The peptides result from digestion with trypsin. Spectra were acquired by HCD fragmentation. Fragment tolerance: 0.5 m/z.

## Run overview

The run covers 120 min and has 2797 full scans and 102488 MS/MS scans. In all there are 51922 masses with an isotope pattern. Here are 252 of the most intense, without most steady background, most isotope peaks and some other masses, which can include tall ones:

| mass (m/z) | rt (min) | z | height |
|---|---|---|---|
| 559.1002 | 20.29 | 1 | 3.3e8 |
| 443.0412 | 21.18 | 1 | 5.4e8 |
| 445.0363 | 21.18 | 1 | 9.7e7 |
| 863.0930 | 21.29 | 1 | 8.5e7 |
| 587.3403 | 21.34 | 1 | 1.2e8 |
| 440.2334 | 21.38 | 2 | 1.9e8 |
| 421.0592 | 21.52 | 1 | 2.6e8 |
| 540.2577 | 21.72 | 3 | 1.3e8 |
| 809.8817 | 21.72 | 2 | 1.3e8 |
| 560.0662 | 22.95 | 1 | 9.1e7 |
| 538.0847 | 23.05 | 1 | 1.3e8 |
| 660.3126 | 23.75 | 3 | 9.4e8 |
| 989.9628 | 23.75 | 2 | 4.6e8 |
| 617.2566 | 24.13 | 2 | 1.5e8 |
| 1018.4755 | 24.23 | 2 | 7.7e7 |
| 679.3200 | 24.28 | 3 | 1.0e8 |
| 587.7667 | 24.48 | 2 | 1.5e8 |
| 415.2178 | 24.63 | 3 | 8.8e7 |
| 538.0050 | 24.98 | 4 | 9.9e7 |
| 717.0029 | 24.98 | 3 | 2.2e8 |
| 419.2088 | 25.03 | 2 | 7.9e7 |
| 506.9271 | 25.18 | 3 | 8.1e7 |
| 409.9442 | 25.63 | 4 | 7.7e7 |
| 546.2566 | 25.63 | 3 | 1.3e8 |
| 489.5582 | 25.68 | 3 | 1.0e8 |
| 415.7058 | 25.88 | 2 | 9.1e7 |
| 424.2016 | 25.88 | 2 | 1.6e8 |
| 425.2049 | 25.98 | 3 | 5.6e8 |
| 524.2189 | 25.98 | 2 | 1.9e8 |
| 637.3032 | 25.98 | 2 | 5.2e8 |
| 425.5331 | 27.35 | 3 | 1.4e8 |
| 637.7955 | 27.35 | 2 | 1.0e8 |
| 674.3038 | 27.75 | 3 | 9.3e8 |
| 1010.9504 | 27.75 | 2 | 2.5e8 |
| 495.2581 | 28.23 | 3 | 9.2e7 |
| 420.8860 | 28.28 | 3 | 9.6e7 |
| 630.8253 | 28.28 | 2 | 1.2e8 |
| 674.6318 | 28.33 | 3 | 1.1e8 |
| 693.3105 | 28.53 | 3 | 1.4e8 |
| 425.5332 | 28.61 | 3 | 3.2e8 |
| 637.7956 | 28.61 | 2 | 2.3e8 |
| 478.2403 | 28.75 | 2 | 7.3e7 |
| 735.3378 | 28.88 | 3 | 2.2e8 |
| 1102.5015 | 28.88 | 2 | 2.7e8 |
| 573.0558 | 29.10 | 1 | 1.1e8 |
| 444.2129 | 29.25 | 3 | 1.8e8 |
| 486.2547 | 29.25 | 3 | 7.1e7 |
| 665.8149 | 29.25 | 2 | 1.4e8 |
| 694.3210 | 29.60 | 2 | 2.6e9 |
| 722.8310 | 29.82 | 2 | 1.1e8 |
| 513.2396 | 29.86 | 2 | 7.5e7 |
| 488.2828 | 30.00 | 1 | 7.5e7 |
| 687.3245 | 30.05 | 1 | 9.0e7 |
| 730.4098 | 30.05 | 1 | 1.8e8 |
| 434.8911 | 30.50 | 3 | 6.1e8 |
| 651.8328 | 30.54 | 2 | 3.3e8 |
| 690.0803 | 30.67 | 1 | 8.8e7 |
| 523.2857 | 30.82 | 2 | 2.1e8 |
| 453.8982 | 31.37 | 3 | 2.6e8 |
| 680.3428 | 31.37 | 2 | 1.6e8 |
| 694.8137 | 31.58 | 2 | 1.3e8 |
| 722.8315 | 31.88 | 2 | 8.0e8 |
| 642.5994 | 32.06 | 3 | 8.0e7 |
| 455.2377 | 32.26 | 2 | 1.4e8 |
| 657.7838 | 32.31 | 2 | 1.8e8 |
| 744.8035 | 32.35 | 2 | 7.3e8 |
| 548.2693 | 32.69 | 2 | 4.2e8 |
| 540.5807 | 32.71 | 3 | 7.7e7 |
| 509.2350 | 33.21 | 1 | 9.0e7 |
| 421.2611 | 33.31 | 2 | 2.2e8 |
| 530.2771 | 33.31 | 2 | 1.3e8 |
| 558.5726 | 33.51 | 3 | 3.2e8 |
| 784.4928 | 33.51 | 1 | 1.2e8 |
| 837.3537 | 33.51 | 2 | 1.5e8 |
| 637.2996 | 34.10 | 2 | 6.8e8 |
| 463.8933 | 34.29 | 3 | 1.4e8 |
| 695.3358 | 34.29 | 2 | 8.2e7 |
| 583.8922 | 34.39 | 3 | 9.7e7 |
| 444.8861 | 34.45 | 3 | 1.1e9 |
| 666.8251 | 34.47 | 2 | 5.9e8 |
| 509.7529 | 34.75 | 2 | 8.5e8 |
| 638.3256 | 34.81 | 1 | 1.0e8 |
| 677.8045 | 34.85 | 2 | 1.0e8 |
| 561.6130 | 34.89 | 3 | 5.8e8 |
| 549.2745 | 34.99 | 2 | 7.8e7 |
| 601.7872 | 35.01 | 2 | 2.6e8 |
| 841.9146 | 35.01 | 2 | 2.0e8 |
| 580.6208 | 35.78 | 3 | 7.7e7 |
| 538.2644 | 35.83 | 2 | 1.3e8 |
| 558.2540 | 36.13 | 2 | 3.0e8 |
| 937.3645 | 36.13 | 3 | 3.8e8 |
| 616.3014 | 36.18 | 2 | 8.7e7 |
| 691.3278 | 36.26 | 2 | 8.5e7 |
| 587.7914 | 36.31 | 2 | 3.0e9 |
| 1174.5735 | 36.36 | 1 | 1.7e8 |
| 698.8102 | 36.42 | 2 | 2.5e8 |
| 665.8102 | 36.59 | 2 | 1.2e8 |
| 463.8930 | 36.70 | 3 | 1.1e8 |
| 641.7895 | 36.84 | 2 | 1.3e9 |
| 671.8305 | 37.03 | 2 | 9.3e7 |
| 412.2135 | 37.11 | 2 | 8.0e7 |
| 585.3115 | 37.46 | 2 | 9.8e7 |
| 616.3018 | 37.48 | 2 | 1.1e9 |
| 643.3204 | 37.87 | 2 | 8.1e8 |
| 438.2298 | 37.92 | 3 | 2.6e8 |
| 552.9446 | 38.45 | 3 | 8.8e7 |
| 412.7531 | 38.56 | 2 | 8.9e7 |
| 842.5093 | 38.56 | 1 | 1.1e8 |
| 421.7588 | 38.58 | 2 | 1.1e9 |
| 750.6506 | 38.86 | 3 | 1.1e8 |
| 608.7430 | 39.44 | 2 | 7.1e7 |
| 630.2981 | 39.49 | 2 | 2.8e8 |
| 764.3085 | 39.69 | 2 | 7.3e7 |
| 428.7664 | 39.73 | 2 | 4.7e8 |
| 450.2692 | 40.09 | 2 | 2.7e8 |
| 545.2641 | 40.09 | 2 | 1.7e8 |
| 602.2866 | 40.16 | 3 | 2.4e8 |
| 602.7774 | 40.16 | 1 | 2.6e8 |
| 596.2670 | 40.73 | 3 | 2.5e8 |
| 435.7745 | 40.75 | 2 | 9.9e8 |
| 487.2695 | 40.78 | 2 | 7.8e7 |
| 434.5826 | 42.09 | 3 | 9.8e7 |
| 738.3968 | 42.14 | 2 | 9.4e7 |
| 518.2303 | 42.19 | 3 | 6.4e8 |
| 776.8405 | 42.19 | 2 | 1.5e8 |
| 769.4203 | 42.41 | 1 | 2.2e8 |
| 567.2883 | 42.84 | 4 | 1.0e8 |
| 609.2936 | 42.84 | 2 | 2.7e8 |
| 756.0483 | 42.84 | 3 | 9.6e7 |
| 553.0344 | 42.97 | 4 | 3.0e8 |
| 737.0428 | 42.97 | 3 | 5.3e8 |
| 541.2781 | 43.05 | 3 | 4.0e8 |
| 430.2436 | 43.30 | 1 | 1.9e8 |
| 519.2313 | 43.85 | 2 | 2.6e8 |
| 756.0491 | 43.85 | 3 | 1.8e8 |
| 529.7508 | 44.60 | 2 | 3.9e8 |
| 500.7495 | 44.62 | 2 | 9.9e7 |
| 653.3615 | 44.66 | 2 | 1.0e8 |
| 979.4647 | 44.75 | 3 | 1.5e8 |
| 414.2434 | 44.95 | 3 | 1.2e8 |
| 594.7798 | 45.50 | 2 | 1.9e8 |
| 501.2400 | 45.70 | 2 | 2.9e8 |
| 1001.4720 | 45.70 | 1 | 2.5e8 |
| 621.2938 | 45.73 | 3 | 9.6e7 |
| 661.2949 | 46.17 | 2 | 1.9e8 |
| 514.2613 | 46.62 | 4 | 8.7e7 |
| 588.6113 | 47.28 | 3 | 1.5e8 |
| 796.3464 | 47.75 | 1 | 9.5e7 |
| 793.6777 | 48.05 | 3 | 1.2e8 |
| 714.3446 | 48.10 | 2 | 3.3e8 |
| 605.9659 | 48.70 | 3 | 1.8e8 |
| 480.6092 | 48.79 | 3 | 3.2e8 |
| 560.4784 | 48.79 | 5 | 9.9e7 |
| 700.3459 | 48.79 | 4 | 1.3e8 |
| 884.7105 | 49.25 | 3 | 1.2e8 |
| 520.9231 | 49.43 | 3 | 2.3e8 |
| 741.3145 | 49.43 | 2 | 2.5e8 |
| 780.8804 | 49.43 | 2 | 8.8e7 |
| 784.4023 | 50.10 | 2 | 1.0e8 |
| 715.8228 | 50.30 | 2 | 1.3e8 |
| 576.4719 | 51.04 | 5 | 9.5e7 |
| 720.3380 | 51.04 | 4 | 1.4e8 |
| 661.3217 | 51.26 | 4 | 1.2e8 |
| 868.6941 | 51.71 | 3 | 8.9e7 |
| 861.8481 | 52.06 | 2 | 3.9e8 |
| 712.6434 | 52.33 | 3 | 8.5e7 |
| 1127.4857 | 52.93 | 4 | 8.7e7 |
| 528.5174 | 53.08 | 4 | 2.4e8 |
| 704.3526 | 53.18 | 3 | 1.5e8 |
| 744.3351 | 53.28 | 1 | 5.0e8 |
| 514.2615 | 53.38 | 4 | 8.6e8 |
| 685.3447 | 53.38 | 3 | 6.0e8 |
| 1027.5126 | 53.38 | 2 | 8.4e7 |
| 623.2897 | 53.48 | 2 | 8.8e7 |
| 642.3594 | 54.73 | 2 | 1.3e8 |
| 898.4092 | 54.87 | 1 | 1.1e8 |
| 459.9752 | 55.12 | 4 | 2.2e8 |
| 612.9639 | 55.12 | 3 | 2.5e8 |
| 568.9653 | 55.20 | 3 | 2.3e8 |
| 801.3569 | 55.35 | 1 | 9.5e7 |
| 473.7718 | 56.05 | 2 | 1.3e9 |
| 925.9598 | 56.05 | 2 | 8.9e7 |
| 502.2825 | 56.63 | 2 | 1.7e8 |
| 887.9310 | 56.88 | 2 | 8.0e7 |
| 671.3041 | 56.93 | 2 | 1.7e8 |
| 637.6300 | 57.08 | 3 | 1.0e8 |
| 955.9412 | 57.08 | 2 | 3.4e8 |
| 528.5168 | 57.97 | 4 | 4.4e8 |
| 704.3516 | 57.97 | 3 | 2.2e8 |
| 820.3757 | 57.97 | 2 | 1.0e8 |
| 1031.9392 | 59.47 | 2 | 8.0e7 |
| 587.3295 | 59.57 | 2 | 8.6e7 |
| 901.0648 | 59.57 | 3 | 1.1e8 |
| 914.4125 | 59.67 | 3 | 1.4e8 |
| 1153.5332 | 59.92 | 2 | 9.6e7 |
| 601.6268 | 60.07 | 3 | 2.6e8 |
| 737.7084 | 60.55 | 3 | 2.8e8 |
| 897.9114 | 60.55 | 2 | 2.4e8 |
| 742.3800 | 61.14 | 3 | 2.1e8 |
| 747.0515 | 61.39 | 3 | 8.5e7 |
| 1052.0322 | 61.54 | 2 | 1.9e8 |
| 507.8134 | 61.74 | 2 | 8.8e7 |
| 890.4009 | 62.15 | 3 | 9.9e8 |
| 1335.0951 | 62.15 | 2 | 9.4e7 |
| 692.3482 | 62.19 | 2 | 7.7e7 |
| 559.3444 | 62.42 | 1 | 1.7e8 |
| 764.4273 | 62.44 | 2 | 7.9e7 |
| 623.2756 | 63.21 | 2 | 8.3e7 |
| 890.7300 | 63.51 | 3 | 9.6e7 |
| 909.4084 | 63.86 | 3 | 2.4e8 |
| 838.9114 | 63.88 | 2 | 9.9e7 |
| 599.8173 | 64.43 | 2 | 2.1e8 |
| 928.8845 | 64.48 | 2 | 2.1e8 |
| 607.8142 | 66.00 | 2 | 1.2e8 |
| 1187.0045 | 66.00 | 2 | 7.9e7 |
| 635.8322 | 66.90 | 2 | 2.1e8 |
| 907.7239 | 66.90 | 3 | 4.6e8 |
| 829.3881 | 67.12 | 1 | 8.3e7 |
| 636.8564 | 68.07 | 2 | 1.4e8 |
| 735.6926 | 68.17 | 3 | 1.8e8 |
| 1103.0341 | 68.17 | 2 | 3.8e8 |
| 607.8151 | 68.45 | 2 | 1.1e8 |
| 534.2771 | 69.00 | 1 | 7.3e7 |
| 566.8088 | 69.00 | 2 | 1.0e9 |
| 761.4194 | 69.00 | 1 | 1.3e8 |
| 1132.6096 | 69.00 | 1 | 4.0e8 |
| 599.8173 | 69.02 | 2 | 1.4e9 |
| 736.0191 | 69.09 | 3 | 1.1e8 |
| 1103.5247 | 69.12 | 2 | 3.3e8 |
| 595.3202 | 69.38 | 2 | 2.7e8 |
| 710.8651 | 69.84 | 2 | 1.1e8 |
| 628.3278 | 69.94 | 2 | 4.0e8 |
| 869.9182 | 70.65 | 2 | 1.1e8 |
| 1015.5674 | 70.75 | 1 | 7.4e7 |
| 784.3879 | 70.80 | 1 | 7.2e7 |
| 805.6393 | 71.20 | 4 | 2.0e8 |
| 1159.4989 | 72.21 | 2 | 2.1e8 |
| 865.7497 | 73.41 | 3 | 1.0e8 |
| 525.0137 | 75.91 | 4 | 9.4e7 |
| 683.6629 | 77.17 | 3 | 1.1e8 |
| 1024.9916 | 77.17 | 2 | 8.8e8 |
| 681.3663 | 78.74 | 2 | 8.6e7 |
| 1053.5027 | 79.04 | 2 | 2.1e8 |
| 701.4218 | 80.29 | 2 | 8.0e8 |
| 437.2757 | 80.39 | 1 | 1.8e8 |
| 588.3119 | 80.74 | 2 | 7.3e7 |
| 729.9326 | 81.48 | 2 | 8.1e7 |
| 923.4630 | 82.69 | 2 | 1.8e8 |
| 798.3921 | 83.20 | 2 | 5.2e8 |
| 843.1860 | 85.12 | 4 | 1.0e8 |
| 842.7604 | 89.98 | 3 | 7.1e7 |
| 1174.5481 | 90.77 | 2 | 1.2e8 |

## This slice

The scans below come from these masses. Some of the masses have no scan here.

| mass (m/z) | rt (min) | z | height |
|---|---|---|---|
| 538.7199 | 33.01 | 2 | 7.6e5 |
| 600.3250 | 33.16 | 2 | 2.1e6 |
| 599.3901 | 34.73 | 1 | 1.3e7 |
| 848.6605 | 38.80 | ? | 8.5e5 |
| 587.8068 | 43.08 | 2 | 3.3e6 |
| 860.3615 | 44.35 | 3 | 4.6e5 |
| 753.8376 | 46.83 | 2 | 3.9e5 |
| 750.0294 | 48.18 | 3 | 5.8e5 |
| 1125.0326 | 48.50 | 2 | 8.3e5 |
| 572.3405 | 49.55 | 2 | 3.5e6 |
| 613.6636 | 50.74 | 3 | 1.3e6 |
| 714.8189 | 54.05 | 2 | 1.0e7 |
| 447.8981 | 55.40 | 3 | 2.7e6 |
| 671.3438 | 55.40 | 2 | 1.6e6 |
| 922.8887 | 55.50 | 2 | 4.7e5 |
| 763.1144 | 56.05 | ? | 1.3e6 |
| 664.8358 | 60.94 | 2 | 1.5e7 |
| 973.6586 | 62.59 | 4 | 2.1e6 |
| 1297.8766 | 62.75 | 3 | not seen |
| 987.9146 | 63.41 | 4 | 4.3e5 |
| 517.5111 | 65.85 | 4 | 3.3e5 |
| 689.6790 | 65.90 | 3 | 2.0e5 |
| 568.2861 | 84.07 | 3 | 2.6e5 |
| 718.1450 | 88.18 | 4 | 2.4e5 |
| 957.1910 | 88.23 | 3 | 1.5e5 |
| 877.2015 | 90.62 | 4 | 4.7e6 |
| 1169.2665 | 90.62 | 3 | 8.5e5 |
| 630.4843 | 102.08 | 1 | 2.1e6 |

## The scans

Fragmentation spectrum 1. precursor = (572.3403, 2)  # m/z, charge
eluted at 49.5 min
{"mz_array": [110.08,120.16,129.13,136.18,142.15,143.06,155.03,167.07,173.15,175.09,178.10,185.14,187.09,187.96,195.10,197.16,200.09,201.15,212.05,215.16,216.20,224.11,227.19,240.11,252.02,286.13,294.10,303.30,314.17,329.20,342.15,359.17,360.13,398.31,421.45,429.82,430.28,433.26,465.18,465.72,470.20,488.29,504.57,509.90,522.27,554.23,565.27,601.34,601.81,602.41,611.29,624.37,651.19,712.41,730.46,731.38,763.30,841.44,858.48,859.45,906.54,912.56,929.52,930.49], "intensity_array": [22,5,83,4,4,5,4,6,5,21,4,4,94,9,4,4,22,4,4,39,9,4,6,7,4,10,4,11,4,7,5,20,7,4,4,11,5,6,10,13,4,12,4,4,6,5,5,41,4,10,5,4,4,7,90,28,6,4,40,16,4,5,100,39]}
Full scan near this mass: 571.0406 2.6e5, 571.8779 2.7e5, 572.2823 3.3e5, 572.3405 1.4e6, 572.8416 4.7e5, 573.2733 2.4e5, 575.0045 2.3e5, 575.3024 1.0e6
Proposed sequence: TLAKELEALR (confidence 0.99)
Peak labels:
175.09,y1
187.09,a2
197.16,b2-H2O
215.16,b2
286.13,b3
342.15,y3-NH3
359.17,y3
360.13,y3 iso1
429.82,y7++
465.72,y8++
470.20,y4-H2O
488.29,y4
601.34,y5
712.41,y6-H2O
730.46,y6
731.38,y6 iso1
841.44,y7-NH3
858.48,y7
859.45,y7 iso1
912.56,y8-NH3
929.52,y8
930.49,y8 iso1

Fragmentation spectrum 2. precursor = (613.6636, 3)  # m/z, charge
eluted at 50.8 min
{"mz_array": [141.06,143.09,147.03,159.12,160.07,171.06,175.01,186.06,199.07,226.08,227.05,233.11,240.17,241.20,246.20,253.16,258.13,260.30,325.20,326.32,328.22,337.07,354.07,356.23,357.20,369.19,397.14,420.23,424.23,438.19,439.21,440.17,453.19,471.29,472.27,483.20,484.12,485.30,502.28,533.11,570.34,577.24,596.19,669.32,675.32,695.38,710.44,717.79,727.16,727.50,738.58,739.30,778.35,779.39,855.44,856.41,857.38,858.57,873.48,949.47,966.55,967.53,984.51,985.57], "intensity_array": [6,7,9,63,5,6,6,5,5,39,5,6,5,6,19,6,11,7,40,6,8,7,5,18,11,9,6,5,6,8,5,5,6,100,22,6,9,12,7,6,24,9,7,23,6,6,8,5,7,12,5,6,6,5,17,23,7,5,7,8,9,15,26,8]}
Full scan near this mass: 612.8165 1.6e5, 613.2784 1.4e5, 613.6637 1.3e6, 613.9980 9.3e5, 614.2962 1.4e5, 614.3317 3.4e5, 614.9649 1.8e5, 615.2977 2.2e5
Proposed sequence: (cam)-KGIEQNEQWVVPQVK (confidence 0.65) or K(cam)GIEQNEQWVVPQVK (confidence 0.05) or none of these (confidence 0.30)
Peak labels for the leading candidate:
147.03,y1
159.12,imm. W
186.06,b1
226.08,b2-NH3
246.20,y2
328.22,a3
356.23,b3
471.29,y4
472.27,y4 iso1
485.30,b4
570.34,y5
577.24,b9-NH3++ or b9-H2O++
710.44,b6-NH3
727.50,b6
855.44,y7
856.41,b7
857.38,b7 iso1
966.55,y8-NH3 or b8-H2O
984.51,b8
985.57,b8 iso1

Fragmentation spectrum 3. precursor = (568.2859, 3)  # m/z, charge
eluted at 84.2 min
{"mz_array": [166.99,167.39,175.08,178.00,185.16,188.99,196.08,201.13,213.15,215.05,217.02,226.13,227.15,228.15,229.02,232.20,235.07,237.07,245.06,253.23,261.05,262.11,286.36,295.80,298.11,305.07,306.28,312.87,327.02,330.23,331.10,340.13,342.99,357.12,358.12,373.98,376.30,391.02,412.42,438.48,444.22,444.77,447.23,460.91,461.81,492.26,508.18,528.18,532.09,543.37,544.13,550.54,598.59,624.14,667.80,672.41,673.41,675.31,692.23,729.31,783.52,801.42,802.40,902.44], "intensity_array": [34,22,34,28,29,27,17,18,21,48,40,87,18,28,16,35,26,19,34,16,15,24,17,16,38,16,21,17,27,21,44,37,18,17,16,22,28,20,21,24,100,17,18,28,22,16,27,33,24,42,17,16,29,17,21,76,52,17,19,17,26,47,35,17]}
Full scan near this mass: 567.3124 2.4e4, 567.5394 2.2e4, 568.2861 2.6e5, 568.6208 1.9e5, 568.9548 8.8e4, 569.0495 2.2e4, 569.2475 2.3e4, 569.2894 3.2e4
Proposed sequence: FNEWDPLEEVIVGR (confidence 0.99)
Peak labels:
175.08,y1
232.20,y2
245.06,b2-NH3
262.11,b2
331.10,y3
444.22,y4
543.37,y5
672.41,y6
692.23,b5
801.42,y7
902.44,b7

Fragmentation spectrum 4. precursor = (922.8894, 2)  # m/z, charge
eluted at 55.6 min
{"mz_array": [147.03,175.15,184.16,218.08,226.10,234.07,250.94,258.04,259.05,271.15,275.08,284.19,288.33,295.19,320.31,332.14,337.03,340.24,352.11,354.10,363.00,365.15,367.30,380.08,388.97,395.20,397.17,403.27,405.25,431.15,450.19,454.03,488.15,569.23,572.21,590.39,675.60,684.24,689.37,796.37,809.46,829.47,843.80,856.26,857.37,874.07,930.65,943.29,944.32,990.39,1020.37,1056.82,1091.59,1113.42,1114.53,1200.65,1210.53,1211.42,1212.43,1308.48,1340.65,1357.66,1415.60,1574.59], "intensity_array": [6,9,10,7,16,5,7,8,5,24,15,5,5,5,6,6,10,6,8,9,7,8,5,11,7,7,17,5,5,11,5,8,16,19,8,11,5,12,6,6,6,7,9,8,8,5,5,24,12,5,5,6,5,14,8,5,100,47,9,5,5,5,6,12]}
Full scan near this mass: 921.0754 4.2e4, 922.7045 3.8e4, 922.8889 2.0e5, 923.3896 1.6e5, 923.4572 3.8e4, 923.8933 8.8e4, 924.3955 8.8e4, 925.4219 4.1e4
Proposed sequence: (cam)-VNC(cam)GFPGISGDDC(cam)FSR (confidence 0.70) or none of these (confidence 0.30)
Peak labels:
175.15,y1
271.15,b2
403.27,a3
431.15,b3
488.15,b4
569.23,y4
684.24,y5
856.26,y7
943.29,y8
944.32,y8 iso1
1113.42,y10
1114.53,y10 iso1
1210.53,y11
1211.42,y11 iso1
1340.65,y12-NH3
1357.66,y12
1574.59,y14

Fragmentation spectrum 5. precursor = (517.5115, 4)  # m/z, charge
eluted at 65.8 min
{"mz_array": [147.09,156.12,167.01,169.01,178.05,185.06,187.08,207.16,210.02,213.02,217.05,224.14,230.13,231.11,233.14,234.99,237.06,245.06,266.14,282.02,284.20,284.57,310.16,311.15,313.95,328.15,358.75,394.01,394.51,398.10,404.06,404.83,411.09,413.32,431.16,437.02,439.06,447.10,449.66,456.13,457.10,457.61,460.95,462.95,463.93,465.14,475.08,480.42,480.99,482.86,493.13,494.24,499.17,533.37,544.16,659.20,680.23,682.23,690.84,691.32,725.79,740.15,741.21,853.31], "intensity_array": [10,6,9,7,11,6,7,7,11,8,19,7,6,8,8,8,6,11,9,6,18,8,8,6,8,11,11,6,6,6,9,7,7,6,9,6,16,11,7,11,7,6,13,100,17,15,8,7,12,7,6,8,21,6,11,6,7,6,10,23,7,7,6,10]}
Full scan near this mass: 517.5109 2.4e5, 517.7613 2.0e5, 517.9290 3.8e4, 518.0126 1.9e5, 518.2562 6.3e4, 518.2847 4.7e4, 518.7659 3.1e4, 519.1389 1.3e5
Proposed sequence: ETYVPPPFSDDKFIFHK (confidence 0.99)
Peak labels:
147.09,y1
213.02,b2-H2O
231.11,b2
266.14,y2-H2O
284.20,y2
394.01,b3
431.16,y3
460.95,y11+++
475.08,b4-H2O
493.13,b4
544.16,y4
690.84,y11++
691.32,y5

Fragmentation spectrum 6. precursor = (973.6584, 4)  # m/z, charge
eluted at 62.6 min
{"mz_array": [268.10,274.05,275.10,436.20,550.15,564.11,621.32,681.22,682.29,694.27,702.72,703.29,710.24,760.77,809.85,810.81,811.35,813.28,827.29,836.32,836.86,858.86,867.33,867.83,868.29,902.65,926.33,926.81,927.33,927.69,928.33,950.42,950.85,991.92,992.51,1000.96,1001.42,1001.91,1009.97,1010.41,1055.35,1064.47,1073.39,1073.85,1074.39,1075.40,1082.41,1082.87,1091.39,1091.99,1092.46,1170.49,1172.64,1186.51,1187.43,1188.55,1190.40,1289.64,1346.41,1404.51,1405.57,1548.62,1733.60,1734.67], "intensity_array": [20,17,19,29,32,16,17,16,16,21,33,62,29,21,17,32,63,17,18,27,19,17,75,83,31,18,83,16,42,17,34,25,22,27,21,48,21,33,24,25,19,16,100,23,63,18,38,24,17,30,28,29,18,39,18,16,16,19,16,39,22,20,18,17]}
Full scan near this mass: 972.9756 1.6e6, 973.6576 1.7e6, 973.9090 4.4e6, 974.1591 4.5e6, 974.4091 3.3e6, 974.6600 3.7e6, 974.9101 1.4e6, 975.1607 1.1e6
Proposed sequence: LTDPHGPFAQC(cam)HSAVDPSTYYSNC(cam)LFDTC(cam)NC(cam)EK (confidence 0.99)
Peak labels:
436.20,y3
550.15,y4
621.32,b6
681.22,b12++
710.24,y5
809.85,b15++
811.35,y6
858.86,b16-NH3++ or b16-H2O++
867.83,b16++
926.33,y7
950.42,b18-H2O++
1000.96,b19-H2O++
1009.97,b19++ or y25+++
1055.35,y8-H2O
1064.47,b10
1073.39,y8
1082.41,b20-H2O++
1091.39,b20++ or y27+++
1186.51,y9
1187.43,y9 iso1
1346.41,y10
1733.60,y29++ or b16

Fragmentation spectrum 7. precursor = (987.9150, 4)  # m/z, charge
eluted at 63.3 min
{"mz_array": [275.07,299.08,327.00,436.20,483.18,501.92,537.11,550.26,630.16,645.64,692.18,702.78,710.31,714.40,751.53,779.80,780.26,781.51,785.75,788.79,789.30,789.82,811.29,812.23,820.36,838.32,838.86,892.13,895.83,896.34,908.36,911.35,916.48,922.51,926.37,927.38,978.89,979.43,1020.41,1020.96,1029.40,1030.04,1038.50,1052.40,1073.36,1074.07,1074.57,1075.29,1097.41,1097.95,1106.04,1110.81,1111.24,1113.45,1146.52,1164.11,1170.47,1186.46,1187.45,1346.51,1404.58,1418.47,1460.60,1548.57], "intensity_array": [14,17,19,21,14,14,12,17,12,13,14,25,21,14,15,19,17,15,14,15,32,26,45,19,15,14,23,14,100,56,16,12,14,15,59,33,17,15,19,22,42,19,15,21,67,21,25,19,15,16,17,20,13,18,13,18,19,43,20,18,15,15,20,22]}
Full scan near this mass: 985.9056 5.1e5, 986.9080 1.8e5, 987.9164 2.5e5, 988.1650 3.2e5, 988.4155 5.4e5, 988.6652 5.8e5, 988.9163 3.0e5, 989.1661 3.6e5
Proposed sequence: LTDPH(cam)GPFAQC(cam)HSAVDPSTYYSNC(cam)LFDTC(cam)NC(cam)EK (confidence 0.25) or (cam)-LTDPHGPFAQC(cam)HSAVDPSTYYSNC(cam)LFDTC(cam)NC(cam)EK (confidence 0.15) or LTD(cam)PHGPFAQC(cam)HSAVDPSTYYSNC(cam)LFDTC(cam)NC(cam)EK (confidence 0.10) or LTDPHGPFAQC(cam)H(cam)SAVDPSTYYSNC(cam)LFDTC(cam)NC(cam)EK (confidence 0.10) or none of these (confidence 0.40)
Peak labels for the leading candidate:
436.20,y3
550.26,y4
710.31,y5
789.30,b14++
811.29,y6
812.23,y6 iso1
838.32,b15++
895.83,b16++
908.36,y7-H2O
922.51,b8
926.37,y7
927.38,y7 iso1
1029.40,b19-H2O++
1038.50,b19++
1073.36,y8
1111.24,b20-H2O++
1186.46,y9
1187.45,y9 iso1
1346.51,y10
1460.60,y11

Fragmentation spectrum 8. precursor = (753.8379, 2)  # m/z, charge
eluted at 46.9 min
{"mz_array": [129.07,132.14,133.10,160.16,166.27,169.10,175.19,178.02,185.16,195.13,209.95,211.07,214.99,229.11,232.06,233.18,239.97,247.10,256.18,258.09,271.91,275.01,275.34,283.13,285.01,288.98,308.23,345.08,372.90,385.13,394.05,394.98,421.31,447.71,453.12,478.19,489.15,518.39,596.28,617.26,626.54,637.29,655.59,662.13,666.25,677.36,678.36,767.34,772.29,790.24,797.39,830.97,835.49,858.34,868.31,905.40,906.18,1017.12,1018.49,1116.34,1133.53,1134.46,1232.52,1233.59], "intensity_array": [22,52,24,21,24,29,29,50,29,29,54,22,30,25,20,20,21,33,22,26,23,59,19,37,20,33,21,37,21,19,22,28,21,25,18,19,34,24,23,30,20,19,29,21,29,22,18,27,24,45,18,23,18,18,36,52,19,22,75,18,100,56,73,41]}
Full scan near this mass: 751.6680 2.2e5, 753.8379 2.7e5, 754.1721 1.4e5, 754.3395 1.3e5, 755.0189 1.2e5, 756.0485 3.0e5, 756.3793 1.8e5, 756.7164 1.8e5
Proposed sequence: NC(cam)VDIDEC(cam)LVNR (confidence 0.99)
Peak labels:
175.19,y1
247.10,a2
258.09,b2-NH3
275.01,b2
288.98,y2
453.12,y7++
489.15,b4
617.26,y10++
790.24,y6
905.40,y7
1018.49,y8
1133.53,y9
1134.46,y9 iso1
1232.52,y10
1233.59,y10 iso1

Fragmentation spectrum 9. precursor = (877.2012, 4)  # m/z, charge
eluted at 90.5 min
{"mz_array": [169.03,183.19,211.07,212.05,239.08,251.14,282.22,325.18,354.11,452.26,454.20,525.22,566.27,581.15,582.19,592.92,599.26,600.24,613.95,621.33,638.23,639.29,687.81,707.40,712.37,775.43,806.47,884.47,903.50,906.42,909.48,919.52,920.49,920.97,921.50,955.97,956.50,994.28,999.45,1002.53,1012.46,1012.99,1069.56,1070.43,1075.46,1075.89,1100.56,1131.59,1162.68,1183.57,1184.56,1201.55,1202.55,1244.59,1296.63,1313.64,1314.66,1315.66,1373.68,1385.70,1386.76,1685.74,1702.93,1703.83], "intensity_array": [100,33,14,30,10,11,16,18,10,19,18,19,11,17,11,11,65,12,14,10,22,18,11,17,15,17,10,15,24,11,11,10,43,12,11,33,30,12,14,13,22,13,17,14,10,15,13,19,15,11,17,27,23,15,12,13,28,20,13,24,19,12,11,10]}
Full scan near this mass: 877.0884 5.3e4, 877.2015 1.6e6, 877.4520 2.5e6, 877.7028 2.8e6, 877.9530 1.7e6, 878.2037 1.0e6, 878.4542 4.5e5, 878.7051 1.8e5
Proposed sequence: APLPNLEALHQVEIELSEHALTTDTAIHTDNL (confidence 0.90)
Peak labels:
169.03,b2
282.22,b3
581.15,y5-H2O
592.92,b11++
599.26,y5
600.24,y5 iso1
712.37,y6
806.47,b8
884.47,y8
919.52,b9
999.45,y9
1100.56,y10
1183.57,y11-H2O
1184.56,b11 or y11-NH3
1201.55,y11
1202.55,y11 iso1
1296.63,y12-H2O
1314.66,y12
1315.66,y12 iso1
1385.70,y13
1386.76,y13 iso1

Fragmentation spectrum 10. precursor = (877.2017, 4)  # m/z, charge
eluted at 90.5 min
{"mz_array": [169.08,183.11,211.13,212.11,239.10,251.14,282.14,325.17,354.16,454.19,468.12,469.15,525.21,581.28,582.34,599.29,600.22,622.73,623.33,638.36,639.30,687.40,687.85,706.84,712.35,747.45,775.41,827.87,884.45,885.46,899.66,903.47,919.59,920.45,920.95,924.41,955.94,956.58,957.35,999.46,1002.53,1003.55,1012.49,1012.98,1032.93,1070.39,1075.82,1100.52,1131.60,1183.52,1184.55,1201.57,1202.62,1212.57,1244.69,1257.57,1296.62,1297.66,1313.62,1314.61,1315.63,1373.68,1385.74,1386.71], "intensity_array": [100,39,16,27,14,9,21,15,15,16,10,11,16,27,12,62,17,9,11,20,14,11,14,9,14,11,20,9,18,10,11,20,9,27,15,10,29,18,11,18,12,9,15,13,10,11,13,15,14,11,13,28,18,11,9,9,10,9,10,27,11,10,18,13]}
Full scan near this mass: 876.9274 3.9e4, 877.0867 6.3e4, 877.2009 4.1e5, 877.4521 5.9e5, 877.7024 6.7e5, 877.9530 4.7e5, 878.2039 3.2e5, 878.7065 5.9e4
The same precursor as scan 9 and at about the same time. The peaks in common include scan 9's y5, y6, y8, y9, y10, y11, y12 and y13.
Proposed sequence: APLPNLEALHQVEIELSEHALTTDTAIHTDNL (confidence 0.90)
Peak labels:
169.08,b2
282.14,b3
581.28,y5-H2O
582.34,y5-H2O iso1
599.29,y5
600.22,y5 iso1
706.84,b13++
712.35,y6
827.87,b15++
884.45,y8
885.46,y8 iso1
999.46,y9
1075.82,y29+++
1100.52,y10
1183.52,y11-H2O
1184.55,b11 or y11-NH3
1201.57,y11
1202.62,y11 iso1
1296.62,y12-H2O
1314.61,y12
1315.63,y12 iso1
1385.74,y13
1386.71,y13 iso1

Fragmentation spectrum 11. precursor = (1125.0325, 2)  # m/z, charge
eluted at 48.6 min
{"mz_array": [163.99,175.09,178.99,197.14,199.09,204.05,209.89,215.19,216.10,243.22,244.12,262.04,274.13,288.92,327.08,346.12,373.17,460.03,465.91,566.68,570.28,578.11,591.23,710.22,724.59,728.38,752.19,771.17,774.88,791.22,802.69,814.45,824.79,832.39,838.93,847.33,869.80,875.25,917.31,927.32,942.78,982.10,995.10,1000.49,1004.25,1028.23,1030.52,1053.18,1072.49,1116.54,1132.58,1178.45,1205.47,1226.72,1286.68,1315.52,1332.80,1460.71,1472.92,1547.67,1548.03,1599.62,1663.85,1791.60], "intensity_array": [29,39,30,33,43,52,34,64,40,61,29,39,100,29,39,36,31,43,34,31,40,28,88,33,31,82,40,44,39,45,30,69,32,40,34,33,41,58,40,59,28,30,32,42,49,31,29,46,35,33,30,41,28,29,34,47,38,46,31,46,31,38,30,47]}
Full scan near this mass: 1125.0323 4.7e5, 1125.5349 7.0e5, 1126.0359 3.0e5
Proposed sequence: IESQEN(deam)SKLSQEFHSLEDK (confidence 0.70) or IESQ(deam)ENSKLSQEFHSLEDK (confidence 0.20)
Peak labels for the leading candidate:
215.19,a2
243.22,b2
262.04,y2
566.68,y9++
591.23,y5
728.38,y6
771.17,b7-H2O
875.25,y7
917.31,b8
1004.25,y8
1030.52,b9
1132.58,y9
1332.80,y11
1460.71,y12
1547.67,y13
1791.60,y15

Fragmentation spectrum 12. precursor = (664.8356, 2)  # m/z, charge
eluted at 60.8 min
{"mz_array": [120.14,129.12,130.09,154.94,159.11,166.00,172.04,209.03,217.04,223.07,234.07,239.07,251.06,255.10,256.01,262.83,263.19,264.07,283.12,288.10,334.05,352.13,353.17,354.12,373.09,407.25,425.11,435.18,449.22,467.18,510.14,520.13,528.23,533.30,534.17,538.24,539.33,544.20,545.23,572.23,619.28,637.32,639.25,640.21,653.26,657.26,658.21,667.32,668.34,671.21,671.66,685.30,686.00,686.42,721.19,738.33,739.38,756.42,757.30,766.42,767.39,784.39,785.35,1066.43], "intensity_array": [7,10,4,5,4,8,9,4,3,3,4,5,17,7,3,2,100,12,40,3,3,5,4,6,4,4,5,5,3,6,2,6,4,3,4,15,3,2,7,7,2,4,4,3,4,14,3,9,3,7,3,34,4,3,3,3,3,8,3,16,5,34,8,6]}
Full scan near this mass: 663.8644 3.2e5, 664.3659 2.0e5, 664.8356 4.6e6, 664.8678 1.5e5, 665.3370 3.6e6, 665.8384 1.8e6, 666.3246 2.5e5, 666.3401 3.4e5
Proposed sequence: LHTDAFVPGQPF (confidence 0.99)
Peak labels:
120.14,imm. F
166.00,y1
223.07,a2
251.06,b2
263.19,y2
352.13,b3
373.09,y3-H2O
449.22,b4-H2O
467.18,b4
510.14,a5
520.13,b5-H2O
528.23,y5-NH3
538.24,b5
539.33,b5 iso1
545.23,y5
657.26,a6
667.32,b6-H2O
668.34,b6-H2O iso1
685.30,b6
756.42,a7
766.42,b7-H2O
767.39,b7-H2O iso1
784.39,b7
785.35,b7 iso1
1066.43,b10

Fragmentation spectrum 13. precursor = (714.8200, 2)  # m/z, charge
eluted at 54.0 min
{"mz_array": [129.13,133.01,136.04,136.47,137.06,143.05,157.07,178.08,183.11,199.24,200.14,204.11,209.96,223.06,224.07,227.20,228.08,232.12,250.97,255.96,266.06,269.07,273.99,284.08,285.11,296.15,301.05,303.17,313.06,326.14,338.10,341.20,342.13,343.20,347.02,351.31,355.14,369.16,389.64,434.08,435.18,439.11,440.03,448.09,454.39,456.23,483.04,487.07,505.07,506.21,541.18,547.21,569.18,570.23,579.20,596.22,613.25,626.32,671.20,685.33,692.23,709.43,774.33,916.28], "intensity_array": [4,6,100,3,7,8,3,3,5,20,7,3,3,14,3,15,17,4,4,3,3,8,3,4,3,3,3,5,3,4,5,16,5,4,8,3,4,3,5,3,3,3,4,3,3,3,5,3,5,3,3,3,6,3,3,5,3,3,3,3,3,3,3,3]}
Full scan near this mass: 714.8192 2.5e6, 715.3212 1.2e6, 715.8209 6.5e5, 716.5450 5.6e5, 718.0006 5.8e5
Proposed sequence: LLNLDGTC(cam)ADSYS (confidence 0.99)
Peak labels:
136.04,imm. Y
199.24,a2
227.20,b2
269.07,y2
338.10,y3-H2O
341.20,b3
454.39,b4
569.18,b5
626.32,b6
709.43,b7-H2O

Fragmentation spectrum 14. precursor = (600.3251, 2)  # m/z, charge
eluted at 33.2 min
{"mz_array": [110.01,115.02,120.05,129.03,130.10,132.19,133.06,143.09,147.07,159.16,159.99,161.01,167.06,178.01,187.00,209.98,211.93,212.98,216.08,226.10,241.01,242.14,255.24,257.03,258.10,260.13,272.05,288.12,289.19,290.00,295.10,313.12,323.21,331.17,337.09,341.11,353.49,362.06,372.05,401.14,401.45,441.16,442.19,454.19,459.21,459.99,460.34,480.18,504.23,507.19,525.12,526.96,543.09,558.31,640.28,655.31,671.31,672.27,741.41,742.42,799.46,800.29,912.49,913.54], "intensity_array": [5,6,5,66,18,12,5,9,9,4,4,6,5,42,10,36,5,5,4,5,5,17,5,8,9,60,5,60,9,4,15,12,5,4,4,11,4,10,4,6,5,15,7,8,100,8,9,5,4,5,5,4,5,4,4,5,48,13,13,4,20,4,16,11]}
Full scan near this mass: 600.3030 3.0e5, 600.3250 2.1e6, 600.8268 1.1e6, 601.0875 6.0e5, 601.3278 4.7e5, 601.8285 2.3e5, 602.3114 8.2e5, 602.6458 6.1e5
Proposed sequence: TWLKPDPSQK (confidence 0.99)
Peak labels:
129.03,y1-H2O
147.07,y1
159.16,imm. W
258.10,y2-NH3
260.13,a2
288.12,b2
362.06,y3
401.14,b3
441.16,y4-H2O
459.21,y4
671.31,y6
672.27,y6 iso1
741.41,b6
742.42,b6 iso1
799.46,y7
800.29,y7 iso1
912.49,y8
913.54,y8 iso1

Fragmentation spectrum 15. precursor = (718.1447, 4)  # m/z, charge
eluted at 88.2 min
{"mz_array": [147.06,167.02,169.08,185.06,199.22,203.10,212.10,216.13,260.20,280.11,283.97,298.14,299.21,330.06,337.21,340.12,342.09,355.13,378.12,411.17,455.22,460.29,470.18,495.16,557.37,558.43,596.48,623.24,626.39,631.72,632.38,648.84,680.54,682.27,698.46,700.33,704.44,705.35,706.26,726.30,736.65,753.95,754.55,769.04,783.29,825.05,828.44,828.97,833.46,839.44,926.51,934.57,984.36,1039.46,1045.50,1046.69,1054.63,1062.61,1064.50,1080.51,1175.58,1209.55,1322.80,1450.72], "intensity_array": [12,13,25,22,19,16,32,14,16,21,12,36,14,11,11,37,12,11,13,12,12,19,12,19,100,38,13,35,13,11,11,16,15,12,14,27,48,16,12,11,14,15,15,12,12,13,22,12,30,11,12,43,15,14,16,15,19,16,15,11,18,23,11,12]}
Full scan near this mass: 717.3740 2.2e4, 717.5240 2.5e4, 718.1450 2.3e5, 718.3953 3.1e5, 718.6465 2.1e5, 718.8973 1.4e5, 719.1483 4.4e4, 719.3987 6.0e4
Proposed sequence: EGDPNQLSKEELKLLLQTEFPSLLK (confidence 0.90)
Peak labels:
147.06,y1
169.08,b2-H2O
260.20,y2
460.29,y4
495.16,b5-H2O
557.37,y5
558.43,y5 iso1
623.24,b6-H2O
704.44,y6
705.35,y6 iso1
833.46,y7
934.57,y8
1062.61,y9
1080.51,b10-H2O
1175.58,y10
1209.55,b11-H2O
1450.72,b13-H2O

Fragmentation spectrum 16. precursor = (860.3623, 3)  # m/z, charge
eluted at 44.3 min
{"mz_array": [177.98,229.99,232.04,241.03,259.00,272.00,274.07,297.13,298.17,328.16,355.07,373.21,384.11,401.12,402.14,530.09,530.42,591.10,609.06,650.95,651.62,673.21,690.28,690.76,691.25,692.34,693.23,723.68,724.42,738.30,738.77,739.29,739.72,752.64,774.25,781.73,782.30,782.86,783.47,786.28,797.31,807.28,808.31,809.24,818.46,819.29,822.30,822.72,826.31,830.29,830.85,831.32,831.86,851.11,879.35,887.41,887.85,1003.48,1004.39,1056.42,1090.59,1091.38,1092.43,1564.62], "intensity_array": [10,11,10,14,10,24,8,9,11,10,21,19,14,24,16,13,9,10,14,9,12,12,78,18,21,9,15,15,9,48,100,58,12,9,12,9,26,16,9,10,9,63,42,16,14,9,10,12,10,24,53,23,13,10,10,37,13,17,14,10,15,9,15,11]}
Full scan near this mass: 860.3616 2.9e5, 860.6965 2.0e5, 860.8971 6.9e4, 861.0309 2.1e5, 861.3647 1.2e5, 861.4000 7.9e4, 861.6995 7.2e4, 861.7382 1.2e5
Proposed sequence: C(pyrocam)QEENYLPSPC(cam)QSGQKPC(cam)GSGGR (confidence 0.75) or none of these (confidence 0.25)
Peak labels:
232.04,y2
272.00,b2
297.13,y6++
373.21,a3
384.11,b3-NH3
401.12,b3
530.09,b4
690.28,y7
738.77,y14++
782.30,y15++
807.28,b6
808.31,b6 iso1
818.46,y8
819.29,y8 iso1
830.85,y16++
887.41,y17++
1003.48,y10

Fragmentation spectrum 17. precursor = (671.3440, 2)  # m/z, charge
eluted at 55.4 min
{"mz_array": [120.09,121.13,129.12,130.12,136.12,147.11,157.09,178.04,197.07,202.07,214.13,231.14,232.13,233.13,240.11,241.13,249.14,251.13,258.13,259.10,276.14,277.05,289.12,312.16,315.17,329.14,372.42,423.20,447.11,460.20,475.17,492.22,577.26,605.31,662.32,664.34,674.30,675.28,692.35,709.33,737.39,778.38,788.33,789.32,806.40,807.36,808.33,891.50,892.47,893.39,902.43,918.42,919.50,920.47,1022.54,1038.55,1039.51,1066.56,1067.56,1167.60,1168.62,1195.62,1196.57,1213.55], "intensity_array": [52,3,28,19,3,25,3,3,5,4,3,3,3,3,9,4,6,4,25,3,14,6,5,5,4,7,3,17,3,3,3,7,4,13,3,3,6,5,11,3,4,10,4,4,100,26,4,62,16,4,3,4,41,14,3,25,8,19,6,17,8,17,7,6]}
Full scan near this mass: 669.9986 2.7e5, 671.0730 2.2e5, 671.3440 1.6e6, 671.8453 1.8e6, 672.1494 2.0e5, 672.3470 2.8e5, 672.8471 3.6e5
Proposed sequence: GRDYLSNIFEK (confidence 0.99)
Peak labels:
120.09,imm. F
129.12,y1-H2O
136.12,imm. Y
147.11,y1
197.07,b2-NH3
214.13,b2
258.13,y2-H2O
276.14,y2
312.16,b3-NH3
329.14,b3
423.20,y3
475.17,b4-NH3
492.22,b4
605.31,b5
662.32,p-H2O++
664.34,a6
674.30,b6-H2O
692.35,b6
737.39,y6
778.38,a7
788.33,b7-H2O
789.32,b7-NH3
806.40,b7
807.36,b7 iso1
891.50,a8
902.43,b8-NH3
919.50,b8
920.47,b8 iso1
1038.55,a9
1066.56,b9
1067.56,b9 iso1
1167.60,a10
1195.62,b10
1196.57,b10 iso1

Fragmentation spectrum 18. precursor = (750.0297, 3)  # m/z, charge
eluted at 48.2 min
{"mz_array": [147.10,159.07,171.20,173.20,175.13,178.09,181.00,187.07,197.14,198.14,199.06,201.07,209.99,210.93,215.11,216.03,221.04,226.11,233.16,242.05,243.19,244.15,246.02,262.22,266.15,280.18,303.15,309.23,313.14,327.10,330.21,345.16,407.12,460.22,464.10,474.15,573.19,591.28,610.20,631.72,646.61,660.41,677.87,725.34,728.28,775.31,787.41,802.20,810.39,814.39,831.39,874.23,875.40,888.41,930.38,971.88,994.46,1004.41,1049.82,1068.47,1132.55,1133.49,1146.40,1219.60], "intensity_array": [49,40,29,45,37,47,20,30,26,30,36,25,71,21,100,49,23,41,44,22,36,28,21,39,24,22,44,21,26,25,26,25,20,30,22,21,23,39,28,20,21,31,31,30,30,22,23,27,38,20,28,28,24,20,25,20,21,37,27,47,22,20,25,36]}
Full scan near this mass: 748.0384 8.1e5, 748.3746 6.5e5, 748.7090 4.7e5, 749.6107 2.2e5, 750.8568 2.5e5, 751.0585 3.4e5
Proposed sequence: IESQENSKLSQEFHSLEDK (confidence 0.99)
Peak labels:
147.10,y1
215.11,a2
243.19,b2
262.22,y2
330.21,b3
591.28,y5
610.20,y10++
728.28,y6
831.39,y14++
875.40,y7
888.41,a8
994.46,b17++ or y17-H2O++
1004.41,y8
1068.47,y18++
1132.55,y9
1219.60,y10

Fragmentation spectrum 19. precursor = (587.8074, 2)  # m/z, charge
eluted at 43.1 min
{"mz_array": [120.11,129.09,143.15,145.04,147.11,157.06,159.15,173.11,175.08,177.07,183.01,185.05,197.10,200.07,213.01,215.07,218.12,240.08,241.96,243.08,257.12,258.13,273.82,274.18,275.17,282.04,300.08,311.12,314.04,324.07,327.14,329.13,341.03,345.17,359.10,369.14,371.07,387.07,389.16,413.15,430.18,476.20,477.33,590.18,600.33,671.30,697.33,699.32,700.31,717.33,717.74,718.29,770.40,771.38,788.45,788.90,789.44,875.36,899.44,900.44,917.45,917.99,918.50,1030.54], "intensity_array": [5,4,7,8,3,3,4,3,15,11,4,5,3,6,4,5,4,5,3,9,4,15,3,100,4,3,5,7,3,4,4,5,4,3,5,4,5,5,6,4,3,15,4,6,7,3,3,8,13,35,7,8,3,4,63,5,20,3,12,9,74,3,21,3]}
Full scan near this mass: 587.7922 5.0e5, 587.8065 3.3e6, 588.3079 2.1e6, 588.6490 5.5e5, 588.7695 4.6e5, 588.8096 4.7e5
Proposed sequence: SGIEAQLSDVR (confidence 0.99)
Peak labels:
145.04,b2
157.06,y1-H2O
175.08,y1
240.08,b3-H2O
257.12,y2-NH3
258.13,b3
274.18,y2
369.14,b4-H2O
387.07,b4
389.16,y3
430.18,a5
476.20,y4
477.33,y4 iso1
699.32,b7
700.31,y6-NH3
717.33,y6
770.40,y7-H2O
771.38,y7-NH3
788.45,y7
899.44,y8-H2O
917.45,y8
1030.54,y9

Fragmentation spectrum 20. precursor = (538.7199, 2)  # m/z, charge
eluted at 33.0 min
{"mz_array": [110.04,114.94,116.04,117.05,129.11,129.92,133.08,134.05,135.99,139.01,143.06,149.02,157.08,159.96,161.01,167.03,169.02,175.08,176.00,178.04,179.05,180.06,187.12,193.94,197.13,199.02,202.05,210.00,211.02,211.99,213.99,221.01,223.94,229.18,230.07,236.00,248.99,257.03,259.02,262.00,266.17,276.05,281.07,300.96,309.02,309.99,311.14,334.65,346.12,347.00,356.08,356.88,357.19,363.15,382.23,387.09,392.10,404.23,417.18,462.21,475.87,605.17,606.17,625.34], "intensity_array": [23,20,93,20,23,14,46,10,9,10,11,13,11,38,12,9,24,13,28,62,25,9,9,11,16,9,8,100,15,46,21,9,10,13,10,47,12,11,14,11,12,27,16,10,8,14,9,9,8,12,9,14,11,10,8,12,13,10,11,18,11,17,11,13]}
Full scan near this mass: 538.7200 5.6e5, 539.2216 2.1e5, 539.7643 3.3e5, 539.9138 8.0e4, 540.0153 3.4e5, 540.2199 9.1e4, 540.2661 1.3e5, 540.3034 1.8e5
Proposed sequence: VGGAC(cam)C(cam)PVC(cam)P (confidence 0.70) or none of these (confidence 0.30)
Peak labels:
116.04,y1
129.11,a2
139.01,b2-H2O
157.08,b2
213.99,b3
257.03,a4
276.05,y2
605.17,b6

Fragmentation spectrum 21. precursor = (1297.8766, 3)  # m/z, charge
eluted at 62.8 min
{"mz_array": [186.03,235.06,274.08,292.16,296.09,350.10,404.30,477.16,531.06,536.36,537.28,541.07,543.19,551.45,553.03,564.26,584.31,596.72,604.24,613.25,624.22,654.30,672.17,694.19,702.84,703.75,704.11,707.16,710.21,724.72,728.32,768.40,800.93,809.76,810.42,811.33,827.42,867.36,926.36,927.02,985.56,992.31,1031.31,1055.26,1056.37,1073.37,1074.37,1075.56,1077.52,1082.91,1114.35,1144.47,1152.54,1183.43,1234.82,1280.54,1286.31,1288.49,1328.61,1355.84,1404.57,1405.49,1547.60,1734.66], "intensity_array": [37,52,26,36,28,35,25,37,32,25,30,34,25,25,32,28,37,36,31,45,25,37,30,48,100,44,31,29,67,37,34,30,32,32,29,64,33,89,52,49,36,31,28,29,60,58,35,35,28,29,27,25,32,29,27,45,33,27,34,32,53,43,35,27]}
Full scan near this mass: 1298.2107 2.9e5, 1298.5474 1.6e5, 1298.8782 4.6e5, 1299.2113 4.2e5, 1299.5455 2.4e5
The same neutral mass as scan 6, in a different charge state and at about the same time. The peaks in common include scan 6's b16++, y5, y6, y7 and y8.
Proposed sequence: LTDPHGPFAQC(cam)HSAVDPSTYYSNC(cam)LFDTC(cam)NC(cam)EK (confidence 0.90)
Peak labels:
536.36,a5
537.28,y8++
564.26,b5
613.25,b11++
710.21,y5
728.32,b20+++
811.33,y6
867.36,b16++
926.36,y7
1031.31,y16++
1073.37,y8
1074.37,y8 iso1
1082.91,b20-H2O++ or b20-NH3++
1547.60,y12

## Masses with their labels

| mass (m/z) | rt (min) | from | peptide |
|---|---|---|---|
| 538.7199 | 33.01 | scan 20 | VGGAC(cam)C(cam)PVC(cam)P (uncertain) |
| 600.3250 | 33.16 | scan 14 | TWLKPDPSQK |
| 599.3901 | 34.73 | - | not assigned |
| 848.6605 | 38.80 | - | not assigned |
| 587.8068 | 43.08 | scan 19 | SGIEAQLSDVR |
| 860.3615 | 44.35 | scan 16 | C(pyrocam)QEENYLPSPC(cam)QSGQKPC(cam)GSGGR (uncertain) |
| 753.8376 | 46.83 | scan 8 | NC(cam)VDIDEC(cam)LVNR |
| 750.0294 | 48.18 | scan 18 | IESQENSKLSQEFHSLEDK |
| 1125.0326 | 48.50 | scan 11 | IESQEN(deam)SKLSQEFHSLEDK (site uncertain) |
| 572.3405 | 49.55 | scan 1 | TLAKELEALR |
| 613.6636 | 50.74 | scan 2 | (cam)-KGIEQNEQWVVPQVK (uncertain) |
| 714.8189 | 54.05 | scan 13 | LLNLDGTC(cam)ADSYS |
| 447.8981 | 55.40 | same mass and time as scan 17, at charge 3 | GRDYLSNIFEK |
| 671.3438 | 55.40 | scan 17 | GRDYLSNIFEK |
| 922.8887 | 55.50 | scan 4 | (cam)-VNC(cam)GFPGISGDDC(cam)FSR (uncertain) |
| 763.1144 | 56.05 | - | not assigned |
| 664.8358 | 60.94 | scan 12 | LHTDAFVPGQPF |
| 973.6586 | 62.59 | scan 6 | LTDPHGPFAQC(cam)HSAVDPSTYYSNC(cam)LFDTC(cam)NC(cam)EK |
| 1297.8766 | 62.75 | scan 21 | LTDPHGPFAQC(cam)HSAVDPSTYYSNC(cam)LFDTC(cam)NC(cam)EK |
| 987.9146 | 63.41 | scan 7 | LTDPH(cam)GPFAQC(cam)HSAVDPSTYYSNC(cam)LFDTC(cam)NC(cam)EK (only a guess) |
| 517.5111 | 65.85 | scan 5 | ETYVPPPFSDDKFIFHK |
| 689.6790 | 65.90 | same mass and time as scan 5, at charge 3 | ETYVPPPFSDDKFIFHK |
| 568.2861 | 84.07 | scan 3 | FNEWDPLEEVIVGR |
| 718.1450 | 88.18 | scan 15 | EGDPNQLSKEELKLLLQTEFPSLLK |
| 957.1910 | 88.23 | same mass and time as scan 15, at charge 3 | EGDPNQLSKEELKLLLQTEFPSLLK |
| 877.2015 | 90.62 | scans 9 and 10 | APLPNLEALHQVEIELSEHALTTDTAIHTDNL |
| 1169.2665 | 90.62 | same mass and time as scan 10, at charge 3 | APLPNLEALHQVEIELSEHALTTDTAIHTDNL |
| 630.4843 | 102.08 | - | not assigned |